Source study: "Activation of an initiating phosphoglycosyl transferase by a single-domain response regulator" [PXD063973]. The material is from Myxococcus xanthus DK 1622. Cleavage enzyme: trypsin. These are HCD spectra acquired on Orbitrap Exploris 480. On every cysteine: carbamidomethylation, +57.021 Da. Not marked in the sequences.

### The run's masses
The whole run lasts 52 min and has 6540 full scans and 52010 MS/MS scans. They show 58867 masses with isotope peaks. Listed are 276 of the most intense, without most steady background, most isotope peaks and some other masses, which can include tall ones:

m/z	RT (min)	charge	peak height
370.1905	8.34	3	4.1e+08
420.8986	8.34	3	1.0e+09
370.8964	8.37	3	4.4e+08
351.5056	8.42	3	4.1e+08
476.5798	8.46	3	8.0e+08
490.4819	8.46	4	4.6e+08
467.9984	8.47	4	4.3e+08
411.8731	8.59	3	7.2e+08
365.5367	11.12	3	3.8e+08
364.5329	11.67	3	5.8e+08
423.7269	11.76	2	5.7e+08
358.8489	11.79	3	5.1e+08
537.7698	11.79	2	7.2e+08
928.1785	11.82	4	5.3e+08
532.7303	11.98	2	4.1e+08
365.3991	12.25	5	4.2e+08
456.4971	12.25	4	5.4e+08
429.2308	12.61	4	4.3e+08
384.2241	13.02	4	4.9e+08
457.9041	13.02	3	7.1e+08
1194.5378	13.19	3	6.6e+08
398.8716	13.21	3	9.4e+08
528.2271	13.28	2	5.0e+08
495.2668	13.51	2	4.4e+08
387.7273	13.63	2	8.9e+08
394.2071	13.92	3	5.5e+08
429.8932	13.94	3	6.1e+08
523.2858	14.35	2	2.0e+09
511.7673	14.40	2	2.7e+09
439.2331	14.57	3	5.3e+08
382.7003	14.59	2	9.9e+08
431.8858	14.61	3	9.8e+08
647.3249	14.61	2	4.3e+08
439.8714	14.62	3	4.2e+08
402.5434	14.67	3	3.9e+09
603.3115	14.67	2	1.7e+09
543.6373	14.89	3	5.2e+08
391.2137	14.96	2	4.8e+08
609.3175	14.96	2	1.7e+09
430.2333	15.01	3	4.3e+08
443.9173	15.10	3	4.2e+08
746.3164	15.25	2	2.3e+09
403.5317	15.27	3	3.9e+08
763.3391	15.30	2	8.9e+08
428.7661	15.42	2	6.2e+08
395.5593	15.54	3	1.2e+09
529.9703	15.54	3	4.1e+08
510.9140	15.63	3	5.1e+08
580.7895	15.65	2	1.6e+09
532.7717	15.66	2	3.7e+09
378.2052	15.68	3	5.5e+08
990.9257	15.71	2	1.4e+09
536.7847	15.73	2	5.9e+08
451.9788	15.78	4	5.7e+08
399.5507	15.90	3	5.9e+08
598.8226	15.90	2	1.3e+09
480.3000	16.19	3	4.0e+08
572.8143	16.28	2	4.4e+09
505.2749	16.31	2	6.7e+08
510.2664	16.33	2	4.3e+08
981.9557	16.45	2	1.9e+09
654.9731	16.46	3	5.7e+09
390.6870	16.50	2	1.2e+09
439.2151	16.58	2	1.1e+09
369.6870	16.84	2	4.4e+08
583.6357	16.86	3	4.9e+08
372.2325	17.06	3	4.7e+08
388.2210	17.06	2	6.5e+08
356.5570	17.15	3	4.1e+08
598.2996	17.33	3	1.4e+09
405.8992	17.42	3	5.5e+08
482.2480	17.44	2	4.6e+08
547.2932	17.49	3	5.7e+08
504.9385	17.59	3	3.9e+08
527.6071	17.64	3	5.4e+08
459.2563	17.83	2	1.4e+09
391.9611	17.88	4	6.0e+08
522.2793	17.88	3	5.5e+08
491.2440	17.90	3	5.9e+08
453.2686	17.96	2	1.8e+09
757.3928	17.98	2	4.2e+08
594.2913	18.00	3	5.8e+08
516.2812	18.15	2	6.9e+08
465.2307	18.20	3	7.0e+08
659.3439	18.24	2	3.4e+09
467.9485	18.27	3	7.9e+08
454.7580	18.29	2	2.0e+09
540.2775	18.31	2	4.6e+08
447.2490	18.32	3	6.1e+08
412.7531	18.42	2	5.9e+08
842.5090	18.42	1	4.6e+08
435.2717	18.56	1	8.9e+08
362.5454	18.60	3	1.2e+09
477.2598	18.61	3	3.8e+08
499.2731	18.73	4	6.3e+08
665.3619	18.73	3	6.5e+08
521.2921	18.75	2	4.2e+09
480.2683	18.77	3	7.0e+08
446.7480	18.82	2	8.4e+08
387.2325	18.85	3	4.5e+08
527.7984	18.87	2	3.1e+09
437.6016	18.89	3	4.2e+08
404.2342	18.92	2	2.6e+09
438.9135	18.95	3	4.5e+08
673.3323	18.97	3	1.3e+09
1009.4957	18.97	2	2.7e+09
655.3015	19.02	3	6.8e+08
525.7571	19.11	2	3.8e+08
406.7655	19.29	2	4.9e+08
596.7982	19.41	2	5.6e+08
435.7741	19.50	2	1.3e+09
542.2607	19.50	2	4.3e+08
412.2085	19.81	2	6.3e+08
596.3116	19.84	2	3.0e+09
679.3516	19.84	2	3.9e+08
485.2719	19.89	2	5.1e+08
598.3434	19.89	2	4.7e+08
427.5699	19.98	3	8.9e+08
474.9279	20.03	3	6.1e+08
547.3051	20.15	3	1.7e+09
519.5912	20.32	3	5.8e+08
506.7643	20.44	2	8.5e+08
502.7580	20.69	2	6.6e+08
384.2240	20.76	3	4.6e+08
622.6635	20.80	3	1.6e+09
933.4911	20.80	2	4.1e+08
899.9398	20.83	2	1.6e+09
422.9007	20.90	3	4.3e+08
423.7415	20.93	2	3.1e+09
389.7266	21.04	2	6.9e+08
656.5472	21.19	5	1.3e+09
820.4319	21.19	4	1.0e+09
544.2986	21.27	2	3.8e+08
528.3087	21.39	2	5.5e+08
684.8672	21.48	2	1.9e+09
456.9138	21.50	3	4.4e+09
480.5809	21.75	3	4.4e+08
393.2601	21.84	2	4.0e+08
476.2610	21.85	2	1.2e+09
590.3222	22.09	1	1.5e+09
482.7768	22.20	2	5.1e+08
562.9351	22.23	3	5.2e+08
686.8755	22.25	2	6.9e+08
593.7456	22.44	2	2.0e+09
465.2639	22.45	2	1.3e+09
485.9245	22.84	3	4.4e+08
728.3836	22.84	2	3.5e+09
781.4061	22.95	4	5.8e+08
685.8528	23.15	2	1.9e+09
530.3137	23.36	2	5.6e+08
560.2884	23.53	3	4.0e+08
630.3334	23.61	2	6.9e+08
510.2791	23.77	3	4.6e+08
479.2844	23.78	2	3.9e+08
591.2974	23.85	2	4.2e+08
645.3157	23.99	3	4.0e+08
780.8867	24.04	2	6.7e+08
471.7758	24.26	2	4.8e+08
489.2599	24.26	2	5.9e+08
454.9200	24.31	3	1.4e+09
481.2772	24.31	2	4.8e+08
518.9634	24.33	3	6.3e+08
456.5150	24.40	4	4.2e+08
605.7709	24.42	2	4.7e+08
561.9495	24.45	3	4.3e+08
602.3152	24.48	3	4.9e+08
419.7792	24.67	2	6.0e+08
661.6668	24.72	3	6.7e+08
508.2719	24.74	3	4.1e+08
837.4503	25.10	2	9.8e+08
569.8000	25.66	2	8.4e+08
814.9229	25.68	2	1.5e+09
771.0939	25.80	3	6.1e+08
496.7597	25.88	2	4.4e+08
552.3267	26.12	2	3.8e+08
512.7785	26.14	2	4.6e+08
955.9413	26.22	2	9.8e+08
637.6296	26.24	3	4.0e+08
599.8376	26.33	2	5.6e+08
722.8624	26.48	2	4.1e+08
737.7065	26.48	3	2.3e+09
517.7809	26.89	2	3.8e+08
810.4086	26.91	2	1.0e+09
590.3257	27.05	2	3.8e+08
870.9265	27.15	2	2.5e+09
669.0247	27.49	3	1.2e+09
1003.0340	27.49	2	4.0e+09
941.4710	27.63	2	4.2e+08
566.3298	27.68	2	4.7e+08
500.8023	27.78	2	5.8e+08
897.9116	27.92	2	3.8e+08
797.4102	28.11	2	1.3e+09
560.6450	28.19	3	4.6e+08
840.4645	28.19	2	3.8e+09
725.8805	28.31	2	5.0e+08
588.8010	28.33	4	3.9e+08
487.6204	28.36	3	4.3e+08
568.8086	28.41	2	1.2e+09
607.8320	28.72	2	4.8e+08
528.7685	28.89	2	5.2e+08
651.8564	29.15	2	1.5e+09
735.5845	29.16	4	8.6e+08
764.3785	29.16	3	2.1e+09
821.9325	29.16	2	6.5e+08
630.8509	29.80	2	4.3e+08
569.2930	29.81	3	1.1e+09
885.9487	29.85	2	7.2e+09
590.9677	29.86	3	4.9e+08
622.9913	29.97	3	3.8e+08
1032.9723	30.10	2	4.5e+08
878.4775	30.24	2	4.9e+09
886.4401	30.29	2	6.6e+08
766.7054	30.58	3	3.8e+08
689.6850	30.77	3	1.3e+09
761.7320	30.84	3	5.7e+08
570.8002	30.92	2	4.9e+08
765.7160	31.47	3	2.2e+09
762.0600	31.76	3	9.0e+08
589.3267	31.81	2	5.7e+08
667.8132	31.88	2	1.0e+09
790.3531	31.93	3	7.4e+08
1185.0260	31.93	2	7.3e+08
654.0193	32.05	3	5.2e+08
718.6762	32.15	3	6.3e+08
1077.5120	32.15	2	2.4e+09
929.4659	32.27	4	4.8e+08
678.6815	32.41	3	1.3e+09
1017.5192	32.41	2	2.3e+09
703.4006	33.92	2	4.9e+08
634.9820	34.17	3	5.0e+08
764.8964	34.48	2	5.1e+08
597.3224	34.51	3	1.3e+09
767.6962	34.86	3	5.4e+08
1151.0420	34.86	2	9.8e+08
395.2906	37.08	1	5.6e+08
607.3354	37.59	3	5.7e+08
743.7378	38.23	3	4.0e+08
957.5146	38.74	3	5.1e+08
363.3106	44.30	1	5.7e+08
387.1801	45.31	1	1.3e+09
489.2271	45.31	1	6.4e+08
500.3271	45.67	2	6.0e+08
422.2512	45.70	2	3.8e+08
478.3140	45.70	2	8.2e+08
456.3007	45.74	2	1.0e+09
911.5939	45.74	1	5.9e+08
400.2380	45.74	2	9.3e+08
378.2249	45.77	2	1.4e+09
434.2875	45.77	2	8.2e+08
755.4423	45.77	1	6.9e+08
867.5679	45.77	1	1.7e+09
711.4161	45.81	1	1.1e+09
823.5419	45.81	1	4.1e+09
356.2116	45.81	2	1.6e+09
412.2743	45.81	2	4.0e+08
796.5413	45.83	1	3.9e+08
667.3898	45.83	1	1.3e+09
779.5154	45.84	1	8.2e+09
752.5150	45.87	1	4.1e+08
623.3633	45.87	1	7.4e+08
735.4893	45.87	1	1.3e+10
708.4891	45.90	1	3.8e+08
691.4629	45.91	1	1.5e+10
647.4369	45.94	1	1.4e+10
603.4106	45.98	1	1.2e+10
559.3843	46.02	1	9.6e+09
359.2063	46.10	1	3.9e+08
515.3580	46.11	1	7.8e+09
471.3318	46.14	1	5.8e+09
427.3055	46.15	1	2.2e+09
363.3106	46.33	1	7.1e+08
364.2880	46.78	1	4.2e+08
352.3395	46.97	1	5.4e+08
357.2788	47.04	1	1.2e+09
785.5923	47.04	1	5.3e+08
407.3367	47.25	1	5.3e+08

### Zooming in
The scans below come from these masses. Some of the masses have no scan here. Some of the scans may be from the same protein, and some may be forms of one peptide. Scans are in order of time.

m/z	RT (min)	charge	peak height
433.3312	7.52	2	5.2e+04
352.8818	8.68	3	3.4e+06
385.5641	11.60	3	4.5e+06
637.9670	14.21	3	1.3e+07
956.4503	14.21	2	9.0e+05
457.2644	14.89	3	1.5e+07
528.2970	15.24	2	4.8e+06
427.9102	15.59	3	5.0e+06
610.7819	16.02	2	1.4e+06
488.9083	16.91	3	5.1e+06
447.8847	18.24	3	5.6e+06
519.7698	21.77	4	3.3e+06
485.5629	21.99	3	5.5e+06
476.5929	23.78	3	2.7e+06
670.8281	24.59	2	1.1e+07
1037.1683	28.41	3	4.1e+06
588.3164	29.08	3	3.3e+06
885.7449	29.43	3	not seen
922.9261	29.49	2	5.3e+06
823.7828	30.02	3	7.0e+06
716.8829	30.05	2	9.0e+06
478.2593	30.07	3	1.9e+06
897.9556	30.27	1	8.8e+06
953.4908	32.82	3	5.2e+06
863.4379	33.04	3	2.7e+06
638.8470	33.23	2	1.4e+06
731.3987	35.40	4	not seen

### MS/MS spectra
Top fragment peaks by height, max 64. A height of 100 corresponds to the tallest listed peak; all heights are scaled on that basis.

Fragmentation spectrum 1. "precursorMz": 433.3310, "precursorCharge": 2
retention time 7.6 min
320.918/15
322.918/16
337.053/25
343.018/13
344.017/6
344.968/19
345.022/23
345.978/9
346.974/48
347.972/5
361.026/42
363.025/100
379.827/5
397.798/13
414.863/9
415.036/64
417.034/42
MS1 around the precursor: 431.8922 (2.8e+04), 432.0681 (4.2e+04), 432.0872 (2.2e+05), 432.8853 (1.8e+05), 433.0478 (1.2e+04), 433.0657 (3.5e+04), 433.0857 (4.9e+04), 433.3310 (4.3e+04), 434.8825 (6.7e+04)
Best match: no peptide assigned

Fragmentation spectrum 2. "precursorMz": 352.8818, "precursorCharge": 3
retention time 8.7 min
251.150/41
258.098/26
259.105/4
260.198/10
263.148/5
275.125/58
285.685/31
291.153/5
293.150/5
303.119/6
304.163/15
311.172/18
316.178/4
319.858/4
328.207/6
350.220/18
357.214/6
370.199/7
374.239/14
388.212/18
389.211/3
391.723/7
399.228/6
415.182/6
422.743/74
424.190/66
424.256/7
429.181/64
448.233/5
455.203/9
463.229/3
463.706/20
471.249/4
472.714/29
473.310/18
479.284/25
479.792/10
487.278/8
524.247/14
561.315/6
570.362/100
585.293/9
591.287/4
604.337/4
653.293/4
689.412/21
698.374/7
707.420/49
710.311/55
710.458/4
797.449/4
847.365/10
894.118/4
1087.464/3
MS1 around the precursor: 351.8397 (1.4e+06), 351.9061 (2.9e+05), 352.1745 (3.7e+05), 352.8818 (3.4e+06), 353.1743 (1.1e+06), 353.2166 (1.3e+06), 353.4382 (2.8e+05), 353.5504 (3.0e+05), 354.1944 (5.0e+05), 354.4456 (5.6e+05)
Best match: VIHHPVNLK
Probability correct: 0.99
Marked peaks:
y2: 260.198
y5 2+: 285.685
int. PVN: 311.172
y8 3+: 319.858
b3: 350.220
y3-NH3: 357.214
y3: 374.239
int. IHH: 388.212
b7 2+: 399.228
y7 2+: 422.743
int. PVNL: 424.256
int. HPVN: 448.233
int. HHPV: 471.249
y4: 473.310
y8 2+: 479.284
b4: 487.278
y5: 570.362
y6: 707.420
b7: 797.449
Probable second peptide in the scan: LPHGEGYER (3+), giving y2 304.163, y4 524.247, b6 591.287, y5 653.293, y6 710.311, y7 847.365

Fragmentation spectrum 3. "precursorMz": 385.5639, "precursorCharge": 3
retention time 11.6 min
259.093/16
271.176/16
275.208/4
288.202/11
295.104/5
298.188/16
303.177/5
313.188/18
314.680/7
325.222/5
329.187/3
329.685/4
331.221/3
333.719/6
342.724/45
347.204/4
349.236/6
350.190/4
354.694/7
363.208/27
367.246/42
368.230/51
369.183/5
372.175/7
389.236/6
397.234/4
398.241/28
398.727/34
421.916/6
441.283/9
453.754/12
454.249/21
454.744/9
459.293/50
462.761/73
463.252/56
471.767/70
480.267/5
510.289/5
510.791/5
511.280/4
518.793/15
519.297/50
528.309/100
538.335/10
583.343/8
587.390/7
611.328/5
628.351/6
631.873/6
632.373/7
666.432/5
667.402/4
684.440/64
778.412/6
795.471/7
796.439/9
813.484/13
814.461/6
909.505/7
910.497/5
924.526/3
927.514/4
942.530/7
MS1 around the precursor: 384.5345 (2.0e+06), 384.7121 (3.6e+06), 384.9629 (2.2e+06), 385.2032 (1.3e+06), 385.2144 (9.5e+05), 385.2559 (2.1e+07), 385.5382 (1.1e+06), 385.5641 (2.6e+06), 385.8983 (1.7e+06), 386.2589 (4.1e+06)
Best match: no reliable match

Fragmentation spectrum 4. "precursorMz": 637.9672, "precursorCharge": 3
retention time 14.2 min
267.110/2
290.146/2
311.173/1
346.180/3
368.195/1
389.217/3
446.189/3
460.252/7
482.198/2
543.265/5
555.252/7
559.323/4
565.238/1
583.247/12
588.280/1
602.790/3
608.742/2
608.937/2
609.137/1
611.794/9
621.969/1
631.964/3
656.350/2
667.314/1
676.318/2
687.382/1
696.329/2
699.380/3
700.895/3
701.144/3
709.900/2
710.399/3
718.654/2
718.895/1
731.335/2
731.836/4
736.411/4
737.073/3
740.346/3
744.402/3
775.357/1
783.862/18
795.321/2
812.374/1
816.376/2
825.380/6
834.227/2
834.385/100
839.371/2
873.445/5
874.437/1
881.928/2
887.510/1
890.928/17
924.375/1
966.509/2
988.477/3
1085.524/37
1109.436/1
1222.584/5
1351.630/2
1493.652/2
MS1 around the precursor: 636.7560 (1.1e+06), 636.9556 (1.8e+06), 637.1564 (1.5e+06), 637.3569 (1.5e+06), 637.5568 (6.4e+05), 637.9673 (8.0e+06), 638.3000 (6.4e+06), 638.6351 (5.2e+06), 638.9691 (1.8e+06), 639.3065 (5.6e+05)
Best match: MITSQEHPDEGQVAVDR
Probability correct: 0.99
Marked peaks:
int. EH: 267.110
y2: 290.146
b3: 346.180
y3: 389.217
int. TSQE: 446.189
y4: 460.252
int. SQEH: 482.198
y10 2+: 543.265
y5: 559.323
y11-H2O 2+: 602.790
y11 2+: 611.794
prec-H2O 3+: 631.964
y12-H2O 2+: 667.314
y12 2+: 676.318
y6: 687.382
y13-H2O 2+: 731.335
y13-NH3 2+: 731.836
y13 2+: 740.346
y7: 744.402
y14 2+: 783.862
y15-H2O 2+: 825.380
y15 2+: 834.385
y8: 873.445
y16-H2O 2+: 881.928
y16 2+: 890.928
y9: 988.477
y10: 1085.524
y11: 1222.584
y12: 1351.630

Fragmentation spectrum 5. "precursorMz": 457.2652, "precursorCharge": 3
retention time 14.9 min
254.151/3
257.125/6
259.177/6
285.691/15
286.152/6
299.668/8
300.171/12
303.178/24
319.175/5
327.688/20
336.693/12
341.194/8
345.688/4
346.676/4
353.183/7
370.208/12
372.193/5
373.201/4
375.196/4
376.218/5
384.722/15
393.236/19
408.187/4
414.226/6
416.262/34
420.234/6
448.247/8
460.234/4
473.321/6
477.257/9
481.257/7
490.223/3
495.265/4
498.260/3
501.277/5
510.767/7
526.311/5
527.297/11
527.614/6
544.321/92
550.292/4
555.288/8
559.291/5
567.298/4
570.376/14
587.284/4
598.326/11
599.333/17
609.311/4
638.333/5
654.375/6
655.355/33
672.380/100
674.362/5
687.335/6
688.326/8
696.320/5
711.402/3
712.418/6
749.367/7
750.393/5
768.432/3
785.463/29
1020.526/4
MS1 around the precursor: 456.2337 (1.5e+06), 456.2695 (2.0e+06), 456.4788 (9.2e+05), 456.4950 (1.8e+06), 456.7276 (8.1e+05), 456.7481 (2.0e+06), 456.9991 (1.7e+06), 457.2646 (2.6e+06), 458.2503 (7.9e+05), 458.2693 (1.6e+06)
Best match: DVQKTDLPGLKR
Probability correct: 0.90
Marked peaks:
y5 2+: 285.691
y4: 473.321
y5: 570.376
b6: 687.335
Probable second peptide in the scan: NKPHVNIGTIGHVDHGK (4+), giving y3 341.194, b4 477.257, y5 555.288, y7 749.367, y10 1020.526

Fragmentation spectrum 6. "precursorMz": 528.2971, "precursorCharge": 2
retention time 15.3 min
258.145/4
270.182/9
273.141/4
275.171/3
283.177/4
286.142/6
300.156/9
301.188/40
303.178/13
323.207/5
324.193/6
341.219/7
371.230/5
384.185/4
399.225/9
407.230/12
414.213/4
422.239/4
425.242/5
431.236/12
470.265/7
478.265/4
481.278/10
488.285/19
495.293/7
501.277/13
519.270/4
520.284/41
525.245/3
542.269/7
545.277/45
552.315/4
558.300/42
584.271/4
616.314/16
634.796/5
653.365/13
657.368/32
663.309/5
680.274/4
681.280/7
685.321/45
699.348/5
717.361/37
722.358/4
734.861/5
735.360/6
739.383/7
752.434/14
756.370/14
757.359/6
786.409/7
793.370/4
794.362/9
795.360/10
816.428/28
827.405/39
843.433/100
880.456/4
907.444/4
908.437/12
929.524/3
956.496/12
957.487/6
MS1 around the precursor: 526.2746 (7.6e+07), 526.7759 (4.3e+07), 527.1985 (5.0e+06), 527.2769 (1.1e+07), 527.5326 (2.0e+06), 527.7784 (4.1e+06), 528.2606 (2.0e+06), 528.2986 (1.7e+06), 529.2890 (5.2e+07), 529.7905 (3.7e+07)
Best match: VLGEVGPQTR
Probability correct: 0.99
Marked peaks:
b3: 270.182
int. GEV: 286.142
int. LGE: 300.156
a4: 371.230
int. GPQT: 384.185
b4: 399.225
y4: 501.277
y5: 558.300
y6: 657.368
y7: 786.409
y8: 843.433
Probable second peptide in the scan: QLVTAPM[Oxidation]PGK (2+), giving y3 301.188, b3 341.219, y5 545.277, y6 616.314, y7 717.361, y8 816.428

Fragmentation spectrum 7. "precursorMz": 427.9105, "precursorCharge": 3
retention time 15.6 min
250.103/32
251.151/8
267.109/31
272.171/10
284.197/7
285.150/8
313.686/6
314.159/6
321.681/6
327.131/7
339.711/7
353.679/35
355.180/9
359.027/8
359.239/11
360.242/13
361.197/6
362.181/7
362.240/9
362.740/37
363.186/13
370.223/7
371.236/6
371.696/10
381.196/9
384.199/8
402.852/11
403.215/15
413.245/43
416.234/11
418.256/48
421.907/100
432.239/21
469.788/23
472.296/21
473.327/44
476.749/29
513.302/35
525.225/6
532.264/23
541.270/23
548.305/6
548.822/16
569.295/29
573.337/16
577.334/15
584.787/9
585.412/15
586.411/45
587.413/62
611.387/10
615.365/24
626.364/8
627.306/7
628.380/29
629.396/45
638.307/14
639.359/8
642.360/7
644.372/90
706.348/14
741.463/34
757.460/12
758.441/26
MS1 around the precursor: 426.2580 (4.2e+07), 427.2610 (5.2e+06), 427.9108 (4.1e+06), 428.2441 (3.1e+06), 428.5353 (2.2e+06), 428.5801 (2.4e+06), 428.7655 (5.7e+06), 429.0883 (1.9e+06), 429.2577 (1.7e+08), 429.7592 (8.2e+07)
Best match: QGASLFIHRPR
Probability correct: 0.99
Marked peaks:
y2: 272.171
b4-NH3: 327.131
y5 2+: 339.711
y6 2+: 413.245
prec-H2O 3+: 421.907
y7 2+: 469.788
y8 2+: 513.302
y4-NH3: 548.305
y9 2+: 548.822
y10 2+: 577.334
Probable second peptide in the scan: VLATPVTR (2+), giving b3 284.197, y5 573.337, y6 644.372, y7 757.460

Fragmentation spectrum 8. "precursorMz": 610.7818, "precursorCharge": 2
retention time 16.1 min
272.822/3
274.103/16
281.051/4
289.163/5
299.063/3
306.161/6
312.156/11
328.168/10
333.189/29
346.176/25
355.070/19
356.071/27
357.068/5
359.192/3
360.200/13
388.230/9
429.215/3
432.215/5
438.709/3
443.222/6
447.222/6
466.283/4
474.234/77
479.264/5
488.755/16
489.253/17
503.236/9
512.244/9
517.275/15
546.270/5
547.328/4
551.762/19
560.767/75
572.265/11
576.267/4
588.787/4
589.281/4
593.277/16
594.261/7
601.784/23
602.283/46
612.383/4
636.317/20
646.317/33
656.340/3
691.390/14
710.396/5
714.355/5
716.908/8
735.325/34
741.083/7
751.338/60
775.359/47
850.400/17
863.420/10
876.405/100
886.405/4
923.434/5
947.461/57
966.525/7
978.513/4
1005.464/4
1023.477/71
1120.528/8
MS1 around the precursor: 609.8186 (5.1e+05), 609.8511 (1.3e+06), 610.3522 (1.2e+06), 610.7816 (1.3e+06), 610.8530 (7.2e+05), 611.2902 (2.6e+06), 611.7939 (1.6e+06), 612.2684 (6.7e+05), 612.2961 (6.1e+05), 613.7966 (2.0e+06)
Best match: SGEPVDFEGQR
Probability correct: 0.99
Marked peaks:
b3: 274.103
int. PVD: 312.156
y3: 360.200
y8 2+: 474.234
y5: 636.317
y6: 751.338
y7: 850.400
y8: 947.461

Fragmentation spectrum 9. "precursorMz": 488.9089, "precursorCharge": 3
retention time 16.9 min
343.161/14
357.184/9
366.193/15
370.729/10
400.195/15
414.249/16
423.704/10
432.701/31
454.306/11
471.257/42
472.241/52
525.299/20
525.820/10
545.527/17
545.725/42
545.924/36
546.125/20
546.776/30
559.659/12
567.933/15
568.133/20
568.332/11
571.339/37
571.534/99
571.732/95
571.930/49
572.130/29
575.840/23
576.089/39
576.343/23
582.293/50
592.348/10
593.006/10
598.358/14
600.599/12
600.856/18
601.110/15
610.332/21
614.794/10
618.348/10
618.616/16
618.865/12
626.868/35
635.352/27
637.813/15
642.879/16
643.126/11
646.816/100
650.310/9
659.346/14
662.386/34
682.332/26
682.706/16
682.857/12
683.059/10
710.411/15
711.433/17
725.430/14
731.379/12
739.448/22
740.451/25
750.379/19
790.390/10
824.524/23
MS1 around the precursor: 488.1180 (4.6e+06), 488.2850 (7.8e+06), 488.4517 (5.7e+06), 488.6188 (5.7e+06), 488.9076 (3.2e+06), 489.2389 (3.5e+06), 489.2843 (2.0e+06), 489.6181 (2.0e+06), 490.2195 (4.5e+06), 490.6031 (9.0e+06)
Best match: TAEAFVEEAGRER
Probability correct: 0.90
Marked peaks:
y7 2+: 423.704
y9 2+: 546.776
y10 2+: 582.293
y11-H2O 2+: 637.813
y11 2+: 646.816
y12 2+: 682.332

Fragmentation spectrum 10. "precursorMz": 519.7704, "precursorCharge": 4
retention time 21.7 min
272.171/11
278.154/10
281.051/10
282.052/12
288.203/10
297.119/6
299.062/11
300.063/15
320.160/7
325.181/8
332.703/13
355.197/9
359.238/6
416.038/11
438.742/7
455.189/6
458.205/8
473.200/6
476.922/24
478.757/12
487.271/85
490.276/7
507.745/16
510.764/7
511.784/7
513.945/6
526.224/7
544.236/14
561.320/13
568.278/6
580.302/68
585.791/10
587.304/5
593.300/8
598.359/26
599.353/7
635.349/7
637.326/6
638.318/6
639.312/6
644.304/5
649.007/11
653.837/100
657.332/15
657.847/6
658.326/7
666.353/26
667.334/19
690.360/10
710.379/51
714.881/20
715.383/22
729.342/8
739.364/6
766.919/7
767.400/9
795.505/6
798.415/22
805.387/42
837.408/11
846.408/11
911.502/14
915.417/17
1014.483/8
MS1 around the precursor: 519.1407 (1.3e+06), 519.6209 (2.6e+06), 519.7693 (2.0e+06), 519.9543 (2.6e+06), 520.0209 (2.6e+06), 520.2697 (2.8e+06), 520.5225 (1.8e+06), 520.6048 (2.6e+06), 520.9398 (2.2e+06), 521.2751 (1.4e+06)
Best match: ASEGQALLFGEPPDRPHVR
Probability correct: 0.90
Marked peaks:
y8 3+: 325.181
y5 2+: 332.703
y7 2+: 438.742
b5-H2O: 455.189
b5: 473.200
y8-NH3 2+: 478.757
y8 2+: 487.271
b6-H2O: 526.224
b6: 544.236
y10 2+: 580.302
b7-H2O: 639.312
y11 2+: 653.837
y12 2+: 710.379
y13 2+: 766.919
Probable second peptide in the scan: KLYFEAIR (2+), giving y2 288.203, y3 359.238, y5 635.349, y6 798.415, y7 911.502

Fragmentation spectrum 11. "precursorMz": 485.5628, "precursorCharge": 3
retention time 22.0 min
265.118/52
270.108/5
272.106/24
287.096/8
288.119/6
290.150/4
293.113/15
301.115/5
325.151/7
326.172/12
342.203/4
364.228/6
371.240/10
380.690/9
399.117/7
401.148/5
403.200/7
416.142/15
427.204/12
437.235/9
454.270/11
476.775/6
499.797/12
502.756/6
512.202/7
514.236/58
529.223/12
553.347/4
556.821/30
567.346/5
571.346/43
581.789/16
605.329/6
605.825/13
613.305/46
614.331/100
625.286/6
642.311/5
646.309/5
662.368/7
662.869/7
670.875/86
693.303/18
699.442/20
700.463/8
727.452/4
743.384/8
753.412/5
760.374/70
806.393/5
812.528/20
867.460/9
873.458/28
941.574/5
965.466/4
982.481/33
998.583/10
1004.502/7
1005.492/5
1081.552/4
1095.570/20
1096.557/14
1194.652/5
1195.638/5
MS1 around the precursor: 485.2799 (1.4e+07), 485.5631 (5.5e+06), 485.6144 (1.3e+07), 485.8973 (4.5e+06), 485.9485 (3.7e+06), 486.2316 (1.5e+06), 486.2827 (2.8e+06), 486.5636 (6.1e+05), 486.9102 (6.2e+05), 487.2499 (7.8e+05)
Best match: YEGTMLFVSHDR
Probability correct: 0.99
Marked peaks:
a2: 265.118
int. EGT-H2O: 270.108
int. EGT: 288.119
y2: 290.150
b2: 293.113
y6 2+: 380.690
int. GTML: 403.200
y3: 427.204
y7 2+: 437.235
y8 2+: 502.756
y4: 514.236
y10 2+: 581.789
y5: 613.305
y11 2+: 646.309
y6: 760.374
y7: 873.458
y8: 1004.502
Probable second peptide in the scan: ILDNGEIKPLDVK (3+), giving b3 342.203, y5 571.346, b6 642.311, y6 699.442, y7 812.528, y9 998.583

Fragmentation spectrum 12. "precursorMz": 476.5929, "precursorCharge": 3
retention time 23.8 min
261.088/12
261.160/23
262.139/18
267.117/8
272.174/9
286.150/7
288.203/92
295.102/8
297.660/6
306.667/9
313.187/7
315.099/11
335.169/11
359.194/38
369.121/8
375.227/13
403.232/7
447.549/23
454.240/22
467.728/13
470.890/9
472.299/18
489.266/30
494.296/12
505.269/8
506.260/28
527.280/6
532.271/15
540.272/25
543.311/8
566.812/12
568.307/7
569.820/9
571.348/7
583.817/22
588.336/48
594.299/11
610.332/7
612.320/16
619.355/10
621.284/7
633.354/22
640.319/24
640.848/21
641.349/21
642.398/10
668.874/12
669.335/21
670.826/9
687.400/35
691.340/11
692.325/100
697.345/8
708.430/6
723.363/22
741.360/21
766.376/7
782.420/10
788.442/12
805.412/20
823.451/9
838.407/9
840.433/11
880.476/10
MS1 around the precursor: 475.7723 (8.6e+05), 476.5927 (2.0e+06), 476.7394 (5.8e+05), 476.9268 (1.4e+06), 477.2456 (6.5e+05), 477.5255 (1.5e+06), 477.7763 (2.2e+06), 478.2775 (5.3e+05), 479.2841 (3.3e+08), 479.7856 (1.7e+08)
Best match: ERPAWTVVNLDK
Probability correct: 0.99
Marked peaks:
y2: 262.139
b2: 286.150
int. VVN: 313.187
y3: 375.227
b4: 454.240
y4: 489.266
b9 2+: 527.280
b10 2+: 583.817
y5: 588.336
a5: 612.320
b5: 640.319
y11-NH3 2+: 641.349
y6: 687.400
b6-H2O: 723.363
b6: 741.360
y7: 788.442
b7: 840.433

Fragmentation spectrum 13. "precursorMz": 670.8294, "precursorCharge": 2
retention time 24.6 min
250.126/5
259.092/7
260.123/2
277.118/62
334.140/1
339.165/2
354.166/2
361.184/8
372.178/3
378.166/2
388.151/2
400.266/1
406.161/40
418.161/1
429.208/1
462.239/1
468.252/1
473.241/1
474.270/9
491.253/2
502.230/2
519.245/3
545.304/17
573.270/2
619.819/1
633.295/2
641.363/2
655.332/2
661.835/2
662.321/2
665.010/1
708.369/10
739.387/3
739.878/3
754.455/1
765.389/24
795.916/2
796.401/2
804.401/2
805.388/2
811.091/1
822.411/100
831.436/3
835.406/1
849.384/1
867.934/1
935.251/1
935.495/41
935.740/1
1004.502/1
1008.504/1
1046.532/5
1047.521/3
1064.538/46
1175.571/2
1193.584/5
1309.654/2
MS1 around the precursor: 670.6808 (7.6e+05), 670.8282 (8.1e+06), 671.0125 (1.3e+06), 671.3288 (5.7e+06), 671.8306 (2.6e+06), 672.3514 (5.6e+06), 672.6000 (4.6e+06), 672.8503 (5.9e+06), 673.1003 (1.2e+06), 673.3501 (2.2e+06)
Best match: FEELGGYALEGR
Probability correct: 0.99
Marked peaks:
int. EE: 259.092
b2: 277.118
int. EEL-H2O: 354.166
y3: 361.184
int. EEL: 372.178
a3: 378.166
b3-H2O: 388.151
b3: 406.161
y9 2+: 468.252
y4: 474.270
a4: 491.253
b4: 519.245
y5: 545.304
b6: 633.295
prec-NH3 2+: 662.321
y6: 708.369
y7: 765.389
y8-H2O: 804.401
y8-NH3: 805.388
y8: 822.411
b8-H2O: 849.384
y9: 935.495
y10-H2O: 1046.532
y10-NH3: 1047.521
y10: 1064.538
y11-H2O: 1175.571
y11: 1193.584

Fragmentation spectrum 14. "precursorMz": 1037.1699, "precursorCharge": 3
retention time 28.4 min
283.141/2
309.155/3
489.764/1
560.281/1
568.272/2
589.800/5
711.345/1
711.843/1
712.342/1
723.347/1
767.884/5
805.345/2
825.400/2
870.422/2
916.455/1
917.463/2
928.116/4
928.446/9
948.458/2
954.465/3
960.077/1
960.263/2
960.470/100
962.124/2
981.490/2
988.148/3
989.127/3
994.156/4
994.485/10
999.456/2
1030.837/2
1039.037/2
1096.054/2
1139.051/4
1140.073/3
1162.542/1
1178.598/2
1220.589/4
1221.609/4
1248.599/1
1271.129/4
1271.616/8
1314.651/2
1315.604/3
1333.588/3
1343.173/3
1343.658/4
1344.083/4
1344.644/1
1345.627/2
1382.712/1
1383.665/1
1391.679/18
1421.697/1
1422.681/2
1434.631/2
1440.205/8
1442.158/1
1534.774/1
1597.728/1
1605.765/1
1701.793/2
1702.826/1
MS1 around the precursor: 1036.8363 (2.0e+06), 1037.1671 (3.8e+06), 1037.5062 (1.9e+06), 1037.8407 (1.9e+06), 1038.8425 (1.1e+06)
Best match: GATPPGSTYSDLQAIDIGADAEEGRYGGAIR picked at isotope +1
Probability correct: 0.90
Marked peaks:
b4-H2O: 309.155
y9 2+: 489.764
b7: 568.272
y11 2+: 589.800
y14 2+: 711.345
y14 2+ M+1: 711.843
y14 2+ M+2: 712.342
y15 2+: 767.884
y16 2+: 825.400
y18 2+: 917.463
y28 3+: 960.470
y19 2+: 981.490
y29 3+: 994.156
y29 3+ M+1: 994.485
prec-H2O 3+: 1030.837
y22 2+: 1139.051
y11: 1178.598
y23 2+: 1220.589
y24 2+: 1271.129
y25 2+: 1314.651
y26 2+: 1343.173
y27 2+: 1391.679
y14: 1421.697
y28 2+: 1440.205
y15: 1534.774

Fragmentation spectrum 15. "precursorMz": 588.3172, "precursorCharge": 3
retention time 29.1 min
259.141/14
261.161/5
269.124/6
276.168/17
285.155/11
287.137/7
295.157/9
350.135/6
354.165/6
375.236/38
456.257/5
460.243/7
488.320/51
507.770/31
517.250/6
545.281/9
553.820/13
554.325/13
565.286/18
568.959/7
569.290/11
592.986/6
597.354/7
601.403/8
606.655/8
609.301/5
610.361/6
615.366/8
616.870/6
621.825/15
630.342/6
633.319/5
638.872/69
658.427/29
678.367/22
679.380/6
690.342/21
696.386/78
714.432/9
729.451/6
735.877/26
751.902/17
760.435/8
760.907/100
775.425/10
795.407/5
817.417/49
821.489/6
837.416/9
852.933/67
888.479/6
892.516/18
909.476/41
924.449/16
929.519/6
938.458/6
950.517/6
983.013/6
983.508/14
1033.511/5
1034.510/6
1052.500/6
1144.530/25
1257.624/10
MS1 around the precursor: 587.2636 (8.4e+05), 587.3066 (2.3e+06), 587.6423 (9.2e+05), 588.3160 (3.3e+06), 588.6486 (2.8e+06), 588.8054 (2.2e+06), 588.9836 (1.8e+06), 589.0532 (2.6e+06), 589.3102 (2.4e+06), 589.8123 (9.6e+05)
Best match: ELEDGLREYGLLVTR
Probability correct: 0.99
Marked peaks:
y2-NH3: 259.141
y2: 276.168
int. EYG: 350.135
b3-H2O: 354.165
y3: 375.236
int. GLRE: 456.257
y4: 488.320
y9 2+: 553.820
y9 2+ M+1: 554.325
y5: 601.403
y10 2+: 610.361
y11 2+: 638.872
y6: 658.427
y12 2+: 696.386
b13-NH3 2+: 735.877
y13-H2O 2+: 751.902
y13 2+: 760.907
b7-H2O: 795.407
y7: 821.489
b8-H2O: 924.449
b10-H2O: 1144.530

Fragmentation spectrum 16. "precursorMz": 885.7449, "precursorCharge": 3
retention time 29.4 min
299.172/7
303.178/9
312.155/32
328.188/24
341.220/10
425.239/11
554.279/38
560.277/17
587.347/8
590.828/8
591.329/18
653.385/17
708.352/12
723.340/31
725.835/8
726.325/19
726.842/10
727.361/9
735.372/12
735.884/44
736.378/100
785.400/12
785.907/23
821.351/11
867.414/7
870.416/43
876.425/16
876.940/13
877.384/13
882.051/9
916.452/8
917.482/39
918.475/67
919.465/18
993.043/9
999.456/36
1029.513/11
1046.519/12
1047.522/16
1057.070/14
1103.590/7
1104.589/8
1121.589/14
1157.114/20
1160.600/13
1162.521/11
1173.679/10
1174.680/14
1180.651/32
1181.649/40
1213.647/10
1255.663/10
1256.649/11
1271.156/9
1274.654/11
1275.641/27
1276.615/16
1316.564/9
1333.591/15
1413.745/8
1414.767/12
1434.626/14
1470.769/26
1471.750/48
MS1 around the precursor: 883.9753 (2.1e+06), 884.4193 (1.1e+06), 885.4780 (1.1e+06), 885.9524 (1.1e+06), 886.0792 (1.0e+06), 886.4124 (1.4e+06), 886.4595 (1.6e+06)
Best match: VVEIDGGSLSTYTGNYEFYEQQR
Probability correct: 0.90
Marked peaks:
y2: 303.178
b3: 328.188
y4: 560.277
y5: 723.340
y6: 870.416
y7: 999.456
y8: 1162.521
y10-NH3: 1316.564
y10: 1333.591
y11: 1434.626

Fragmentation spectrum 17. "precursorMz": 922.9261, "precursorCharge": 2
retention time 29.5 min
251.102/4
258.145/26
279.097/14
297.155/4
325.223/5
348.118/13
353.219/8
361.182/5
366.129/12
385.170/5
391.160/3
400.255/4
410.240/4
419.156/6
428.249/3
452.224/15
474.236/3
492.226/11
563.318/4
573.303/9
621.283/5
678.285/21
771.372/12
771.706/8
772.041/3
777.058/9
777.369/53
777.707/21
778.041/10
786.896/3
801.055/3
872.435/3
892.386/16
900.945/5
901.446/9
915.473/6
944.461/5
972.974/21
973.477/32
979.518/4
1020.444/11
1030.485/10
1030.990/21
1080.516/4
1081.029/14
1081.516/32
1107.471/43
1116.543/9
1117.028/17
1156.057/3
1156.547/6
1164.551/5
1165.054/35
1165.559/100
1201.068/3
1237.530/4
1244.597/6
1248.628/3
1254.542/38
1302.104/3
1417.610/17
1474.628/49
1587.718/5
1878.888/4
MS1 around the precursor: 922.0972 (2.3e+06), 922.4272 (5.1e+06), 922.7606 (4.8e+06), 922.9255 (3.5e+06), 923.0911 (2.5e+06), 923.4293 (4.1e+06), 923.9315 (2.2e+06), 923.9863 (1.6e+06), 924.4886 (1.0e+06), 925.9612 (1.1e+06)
Best match: GVTIGYFSQDVGEMEGR
Probability correct: 0.99
Marked peaks:
b3: 258.145
b4-H2O: 353.219
y3: 361.182
a5: 400.255
b5-H2O: 410.240
b5: 428.249
y4: 492.226
b6-H2O: 573.303
y6: 678.285
y7: 777.369
y8: 892.386
y9: 1020.444
y10: 1107.471
y11-NH3: 1237.530
y11: 1254.542
y12: 1417.610
y13: 1474.628
y14: 1587.718

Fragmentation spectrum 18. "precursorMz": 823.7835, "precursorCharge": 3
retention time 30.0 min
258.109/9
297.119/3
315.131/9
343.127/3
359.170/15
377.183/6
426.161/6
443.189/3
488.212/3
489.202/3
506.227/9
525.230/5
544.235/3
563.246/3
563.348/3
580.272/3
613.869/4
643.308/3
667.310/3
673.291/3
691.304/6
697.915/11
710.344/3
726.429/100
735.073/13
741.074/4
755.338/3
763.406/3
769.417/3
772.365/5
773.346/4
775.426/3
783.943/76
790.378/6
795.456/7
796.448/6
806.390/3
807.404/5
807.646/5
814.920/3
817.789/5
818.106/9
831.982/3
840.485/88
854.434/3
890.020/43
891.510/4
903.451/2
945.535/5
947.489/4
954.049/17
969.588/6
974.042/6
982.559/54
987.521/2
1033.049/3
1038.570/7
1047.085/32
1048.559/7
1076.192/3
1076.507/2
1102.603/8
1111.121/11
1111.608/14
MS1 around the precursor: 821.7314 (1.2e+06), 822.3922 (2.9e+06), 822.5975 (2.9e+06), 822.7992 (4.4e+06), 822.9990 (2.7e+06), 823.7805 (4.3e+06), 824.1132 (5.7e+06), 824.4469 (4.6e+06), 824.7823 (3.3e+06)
Best match: FTQEGQVLN[Deamidated]GPATRPLAAFPVVR
Probability correct: 0.99
Marked peaks:
int. QE: 258.109
int. QEG-H2O: 297.119
int. QEG: 315.131
b3-H2O: 359.170
b3: 377.183
int. QEGQ: 443.189
b4-H2O: 488.212
b4-NH3: 489.202
b4: 506.227
b5: 563.246
y10 2+: 563.348
y11 2+: 613.869
b6-H2O: 673.291
b6: 691.304
y13 2+: 697.915
y14 2+: 726.429
y21 3+: 741.074
b7-H2O: 772.365
b7-NH3: 773.346
y15-NH3 2+: 775.426
y15 2+: 783.943
b7: 790.378
prec-NH3 3+: 818.106
y16 2+: 840.485
y17 2+: 890.020
b8: 903.451
y18-NH3 2+: 945.535
y18 2+: 954.049
y9: 969.588
y19-NH3 2+: 974.042
y19 2+: 982.559
y20-NH3 2+: 1038.570
y20 2+: 1047.085
y21-NH3 2+: 1102.603
y21 2+: 1111.121

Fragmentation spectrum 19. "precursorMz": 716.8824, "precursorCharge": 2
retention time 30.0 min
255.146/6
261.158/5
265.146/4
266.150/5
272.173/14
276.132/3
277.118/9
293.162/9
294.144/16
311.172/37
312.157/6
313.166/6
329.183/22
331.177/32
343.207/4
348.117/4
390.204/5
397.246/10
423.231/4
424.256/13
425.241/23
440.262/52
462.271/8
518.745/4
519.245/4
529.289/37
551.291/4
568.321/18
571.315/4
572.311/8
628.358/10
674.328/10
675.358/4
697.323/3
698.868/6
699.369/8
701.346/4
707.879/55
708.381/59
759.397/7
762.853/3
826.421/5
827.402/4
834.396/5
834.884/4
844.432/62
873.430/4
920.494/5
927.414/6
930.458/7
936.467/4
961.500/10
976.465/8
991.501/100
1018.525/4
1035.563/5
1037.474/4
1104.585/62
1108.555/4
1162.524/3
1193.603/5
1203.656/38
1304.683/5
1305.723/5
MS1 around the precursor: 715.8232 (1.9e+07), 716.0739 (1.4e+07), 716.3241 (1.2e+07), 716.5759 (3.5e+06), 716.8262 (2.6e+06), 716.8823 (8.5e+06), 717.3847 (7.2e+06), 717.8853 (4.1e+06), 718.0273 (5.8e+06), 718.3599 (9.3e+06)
Best match: QTVLFEFQPAPR
Probability correct: 0.99
Marked peaks:
y2-NH3: 255.146
int. LF: 261.158
int. PAP: 266.150
y2: 272.173
int. FE: 277.118
b3-H2O: 311.172
b3-NH3: 312.157
b3: 329.183
y3: 343.207
int. LFE: 390.204
y4-NH3: 423.231
b4-H2O: 424.256
b4-NH3: 425.241
y4: 440.262
y5-NH3: 551.291
y5: 568.321
b5-NH3: 572.311
b6-NH3: 701.346
prec-H2O 2+: 707.879
prec-H2O 2+ M+1: 708.381
y7-H2O: 826.421
y7-NH3: 827.402
y7: 844.432
y8: 991.501
y9: 1104.585
y10: 1203.656

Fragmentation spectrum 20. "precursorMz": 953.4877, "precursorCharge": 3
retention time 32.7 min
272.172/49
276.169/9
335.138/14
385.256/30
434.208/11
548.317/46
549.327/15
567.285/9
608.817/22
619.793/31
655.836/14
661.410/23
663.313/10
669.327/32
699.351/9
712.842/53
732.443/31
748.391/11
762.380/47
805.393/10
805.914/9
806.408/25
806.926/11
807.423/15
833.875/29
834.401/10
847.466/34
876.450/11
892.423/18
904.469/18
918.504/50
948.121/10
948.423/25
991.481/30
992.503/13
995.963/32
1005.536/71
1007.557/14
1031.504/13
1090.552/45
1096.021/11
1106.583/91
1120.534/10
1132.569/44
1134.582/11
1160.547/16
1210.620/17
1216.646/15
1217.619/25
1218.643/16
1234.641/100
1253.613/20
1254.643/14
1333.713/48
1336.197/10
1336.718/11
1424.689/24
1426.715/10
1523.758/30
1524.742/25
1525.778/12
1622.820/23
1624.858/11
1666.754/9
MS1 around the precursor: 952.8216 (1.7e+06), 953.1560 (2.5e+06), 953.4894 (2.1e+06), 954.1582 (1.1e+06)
Best match: no reliable match

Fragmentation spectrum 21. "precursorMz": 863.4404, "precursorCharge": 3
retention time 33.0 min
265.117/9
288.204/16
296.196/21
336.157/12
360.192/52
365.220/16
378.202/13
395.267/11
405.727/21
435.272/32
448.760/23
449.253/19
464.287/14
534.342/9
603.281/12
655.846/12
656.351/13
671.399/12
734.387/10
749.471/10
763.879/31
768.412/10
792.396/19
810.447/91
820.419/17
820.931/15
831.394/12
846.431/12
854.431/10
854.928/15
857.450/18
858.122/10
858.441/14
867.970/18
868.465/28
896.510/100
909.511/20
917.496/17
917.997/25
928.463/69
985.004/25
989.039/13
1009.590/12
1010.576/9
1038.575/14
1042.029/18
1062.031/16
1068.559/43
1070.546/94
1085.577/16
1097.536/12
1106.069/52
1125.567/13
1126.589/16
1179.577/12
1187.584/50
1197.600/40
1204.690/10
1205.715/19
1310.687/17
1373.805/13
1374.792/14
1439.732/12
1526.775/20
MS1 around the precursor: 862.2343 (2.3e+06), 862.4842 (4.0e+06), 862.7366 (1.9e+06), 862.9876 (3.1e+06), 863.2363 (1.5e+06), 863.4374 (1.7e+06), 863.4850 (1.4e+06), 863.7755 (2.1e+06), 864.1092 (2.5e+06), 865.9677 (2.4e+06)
Best match: LTYAGNLESLSELEGDPQHVFIR
Probability correct: 0.99
Marked peaks:
int. TY: 265.117
y2: 288.204
int. TYA: 336.157
b3-H2O: 360.192
b3: 378.202
y3: 435.272
y7 2+: 448.760
y4: 534.342
b6-NH3: 603.281
y11 2+: 655.846
y11 2+ M+1: 656.351
y5: 671.399
y13 2+: 763.879
y14 2+: 820.419
y15-H2O 2+: 854.928
y7: 896.510
y16 2+: 928.463
y17 2+: 985.004
y18 2+: 1042.029
y19-NH3 2+: 1062.031
y9: 1068.559
y19 2+: 1070.546
y20-NH3 2+: 1097.536
y20 2+: 1106.069
y21 2+: 1187.584
y10: 1197.600
y11: 1310.687
y12: 1439.732
y13: 1526.775

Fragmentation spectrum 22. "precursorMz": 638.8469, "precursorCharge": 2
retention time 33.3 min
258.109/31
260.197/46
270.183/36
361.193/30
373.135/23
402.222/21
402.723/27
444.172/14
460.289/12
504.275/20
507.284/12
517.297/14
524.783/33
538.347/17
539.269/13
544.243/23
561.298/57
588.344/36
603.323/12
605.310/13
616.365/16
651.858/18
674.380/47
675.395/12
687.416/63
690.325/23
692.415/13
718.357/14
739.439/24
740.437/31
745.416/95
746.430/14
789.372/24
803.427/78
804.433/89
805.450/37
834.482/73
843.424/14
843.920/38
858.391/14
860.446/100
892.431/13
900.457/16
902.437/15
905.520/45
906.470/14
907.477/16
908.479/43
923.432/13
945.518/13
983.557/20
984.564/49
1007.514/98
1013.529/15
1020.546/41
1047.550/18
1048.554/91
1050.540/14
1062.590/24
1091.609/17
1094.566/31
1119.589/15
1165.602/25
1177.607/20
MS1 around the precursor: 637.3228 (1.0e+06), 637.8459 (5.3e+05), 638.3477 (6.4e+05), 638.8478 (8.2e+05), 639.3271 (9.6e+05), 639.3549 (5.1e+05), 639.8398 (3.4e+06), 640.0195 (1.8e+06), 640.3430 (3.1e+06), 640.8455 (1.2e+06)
Best match: VGLFDALTVEGR
Probability correct: 0.99
Marked peaks:
b3: 270.183
y5: 561.298
b6: 603.323
y6: 674.380
y7: 745.416
y8-NH3: 843.424
y8: 860.446
y9: 1007.514
y11: 1177.607

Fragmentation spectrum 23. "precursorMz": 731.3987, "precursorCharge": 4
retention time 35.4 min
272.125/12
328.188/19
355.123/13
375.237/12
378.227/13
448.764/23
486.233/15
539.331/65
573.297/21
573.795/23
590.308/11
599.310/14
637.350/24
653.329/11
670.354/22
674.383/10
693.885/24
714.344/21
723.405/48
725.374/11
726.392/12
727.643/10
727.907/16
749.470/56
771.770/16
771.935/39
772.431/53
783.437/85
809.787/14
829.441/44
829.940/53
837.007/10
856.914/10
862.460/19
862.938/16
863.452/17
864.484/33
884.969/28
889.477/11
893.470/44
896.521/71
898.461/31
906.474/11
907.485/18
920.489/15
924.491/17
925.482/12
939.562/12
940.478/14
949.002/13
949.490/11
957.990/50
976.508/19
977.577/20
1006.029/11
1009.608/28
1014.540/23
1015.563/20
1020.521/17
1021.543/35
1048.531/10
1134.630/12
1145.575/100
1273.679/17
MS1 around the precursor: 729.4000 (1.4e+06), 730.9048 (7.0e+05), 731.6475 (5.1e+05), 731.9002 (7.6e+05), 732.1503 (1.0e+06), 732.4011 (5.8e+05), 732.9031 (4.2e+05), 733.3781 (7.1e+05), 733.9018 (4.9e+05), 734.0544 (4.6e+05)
Best match: no peptide assigned

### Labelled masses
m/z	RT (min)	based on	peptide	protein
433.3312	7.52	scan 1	unassigned	-
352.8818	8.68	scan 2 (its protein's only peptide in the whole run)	VIHHPVNLK	Glycosyl transferase, group 2 family protein (Q1D1F6) (rests on one peptide)
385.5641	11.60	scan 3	unassigned	-
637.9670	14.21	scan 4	MITSQEHPDEGQVAVDR	Probable ATP-binding protein YbiT (Q1DEN3)
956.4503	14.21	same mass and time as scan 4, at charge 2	MITSQEHPDEGQVAVDR	Probable ATP-binding protein YbiT (Q1DEN3)
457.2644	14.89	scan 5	DVQKTDLPGLKR	Arginine N-succinyltransferase (Q1CYE6)
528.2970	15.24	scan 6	VLGEVGPQTR	Arginine N-succinyltransferase (Q1CYE6)
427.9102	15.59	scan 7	QGASLFIHRPR	Iron-sulfur cluster-binding protein, Rieske family (Q1CY29)
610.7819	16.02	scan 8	SGEPVDFEGQR	O-methyltransferase (Q1DBW9)
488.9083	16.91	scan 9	TAEAFVEEAGRER	hemD
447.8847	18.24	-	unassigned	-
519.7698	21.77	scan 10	ASEGQALLFGEPPDRPHVR	pilH
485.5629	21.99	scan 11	YEGTMLFVSHDR	Probable ATP-binding protein YbiT (Q1DEN3)
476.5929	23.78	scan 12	ERPAWTVVNLDK	rfbB
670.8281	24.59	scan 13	FEELGGYALEGR	Probable ATP-binding protein YbiT (Q1DEN3)
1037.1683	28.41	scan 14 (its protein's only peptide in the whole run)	GATPPGSTYSDLQAIDIGADAEEGRYGGAIR picked at isotope +1	Cytochrome c oxidase, subunit IV (Q1CZE9) (rests on one peptide)
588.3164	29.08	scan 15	ELEDGLREYGLLVTR	hemD
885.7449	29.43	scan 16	VVEIDGGSLSTYTGNYEFYEQQR	Probable ATP-binding protein YbiT (Q1DEN3)
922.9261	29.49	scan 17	GVTIGYFSQDVGEMEGR	Probable ATP-binding protein YbiT (Q1DEN3)
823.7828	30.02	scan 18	FTQEGQVLN[Deamidated]GPATRPLAAFPVVR	Iron-sulfur cluster-binding protein, Rieske family (Q1CY29)
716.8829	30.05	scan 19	QTVLFEFQPAPR	Probable ATP-binding protein YbiT (Q1DEN3)
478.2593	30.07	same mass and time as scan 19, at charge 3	QTVLFEFQPAPR	Probable ATP-binding protein YbiT (Q1DEN3)
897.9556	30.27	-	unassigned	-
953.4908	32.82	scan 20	unassigned	-
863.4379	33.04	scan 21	LTYAGNLESLSELEGDPQHVFIR	rfbB
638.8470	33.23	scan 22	VGLFDALTVEGR	O-methyltransferase (Q1DBW9)
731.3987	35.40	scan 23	unassigned	-

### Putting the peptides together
- Scans 4, 11, 13, 16, 17 and 19: 6 peptides of Probable ATP-binding protein YbiT (MXAN_0622, Q1DEN3). These scans cover residues 46-79, 129-140, 228-250, 308-319 and 488-499 of its 540 residues.
- Scans 5 and 6: 2 peptides of Arginine N-succinyltransferase (MXAN_6454, Q1CYE6). These scans cover residues 6-17 and 225-234 of its 341 residues.
- Scans 7 and 18: 2 peptides of Iron-sulfur cluster-binding protein, Rieske family (MXAN_6572, Q1CY29). These scans cover residues 130-163 of its 163 residues.
- Scans 8 and 22: 2 peptides of O-methyltransferase (MXAN_1602, Q1DBW9). These scans cover residues 41-52 and 131-141 of its 507 residues.
- Scans 9 and 15: 2 peptides of Uroporphyrinogen-III synthase (hemD, Q1D8Z7). These scans cover residues 147-161 and 195-207 of its 256 residues.
- Scans 12 and 21: 2 peptides of dTDP-glucose 4,6-dehydratase (rfbB, Q1D3J2). These scans cover residues 23-57 of its 341 residues.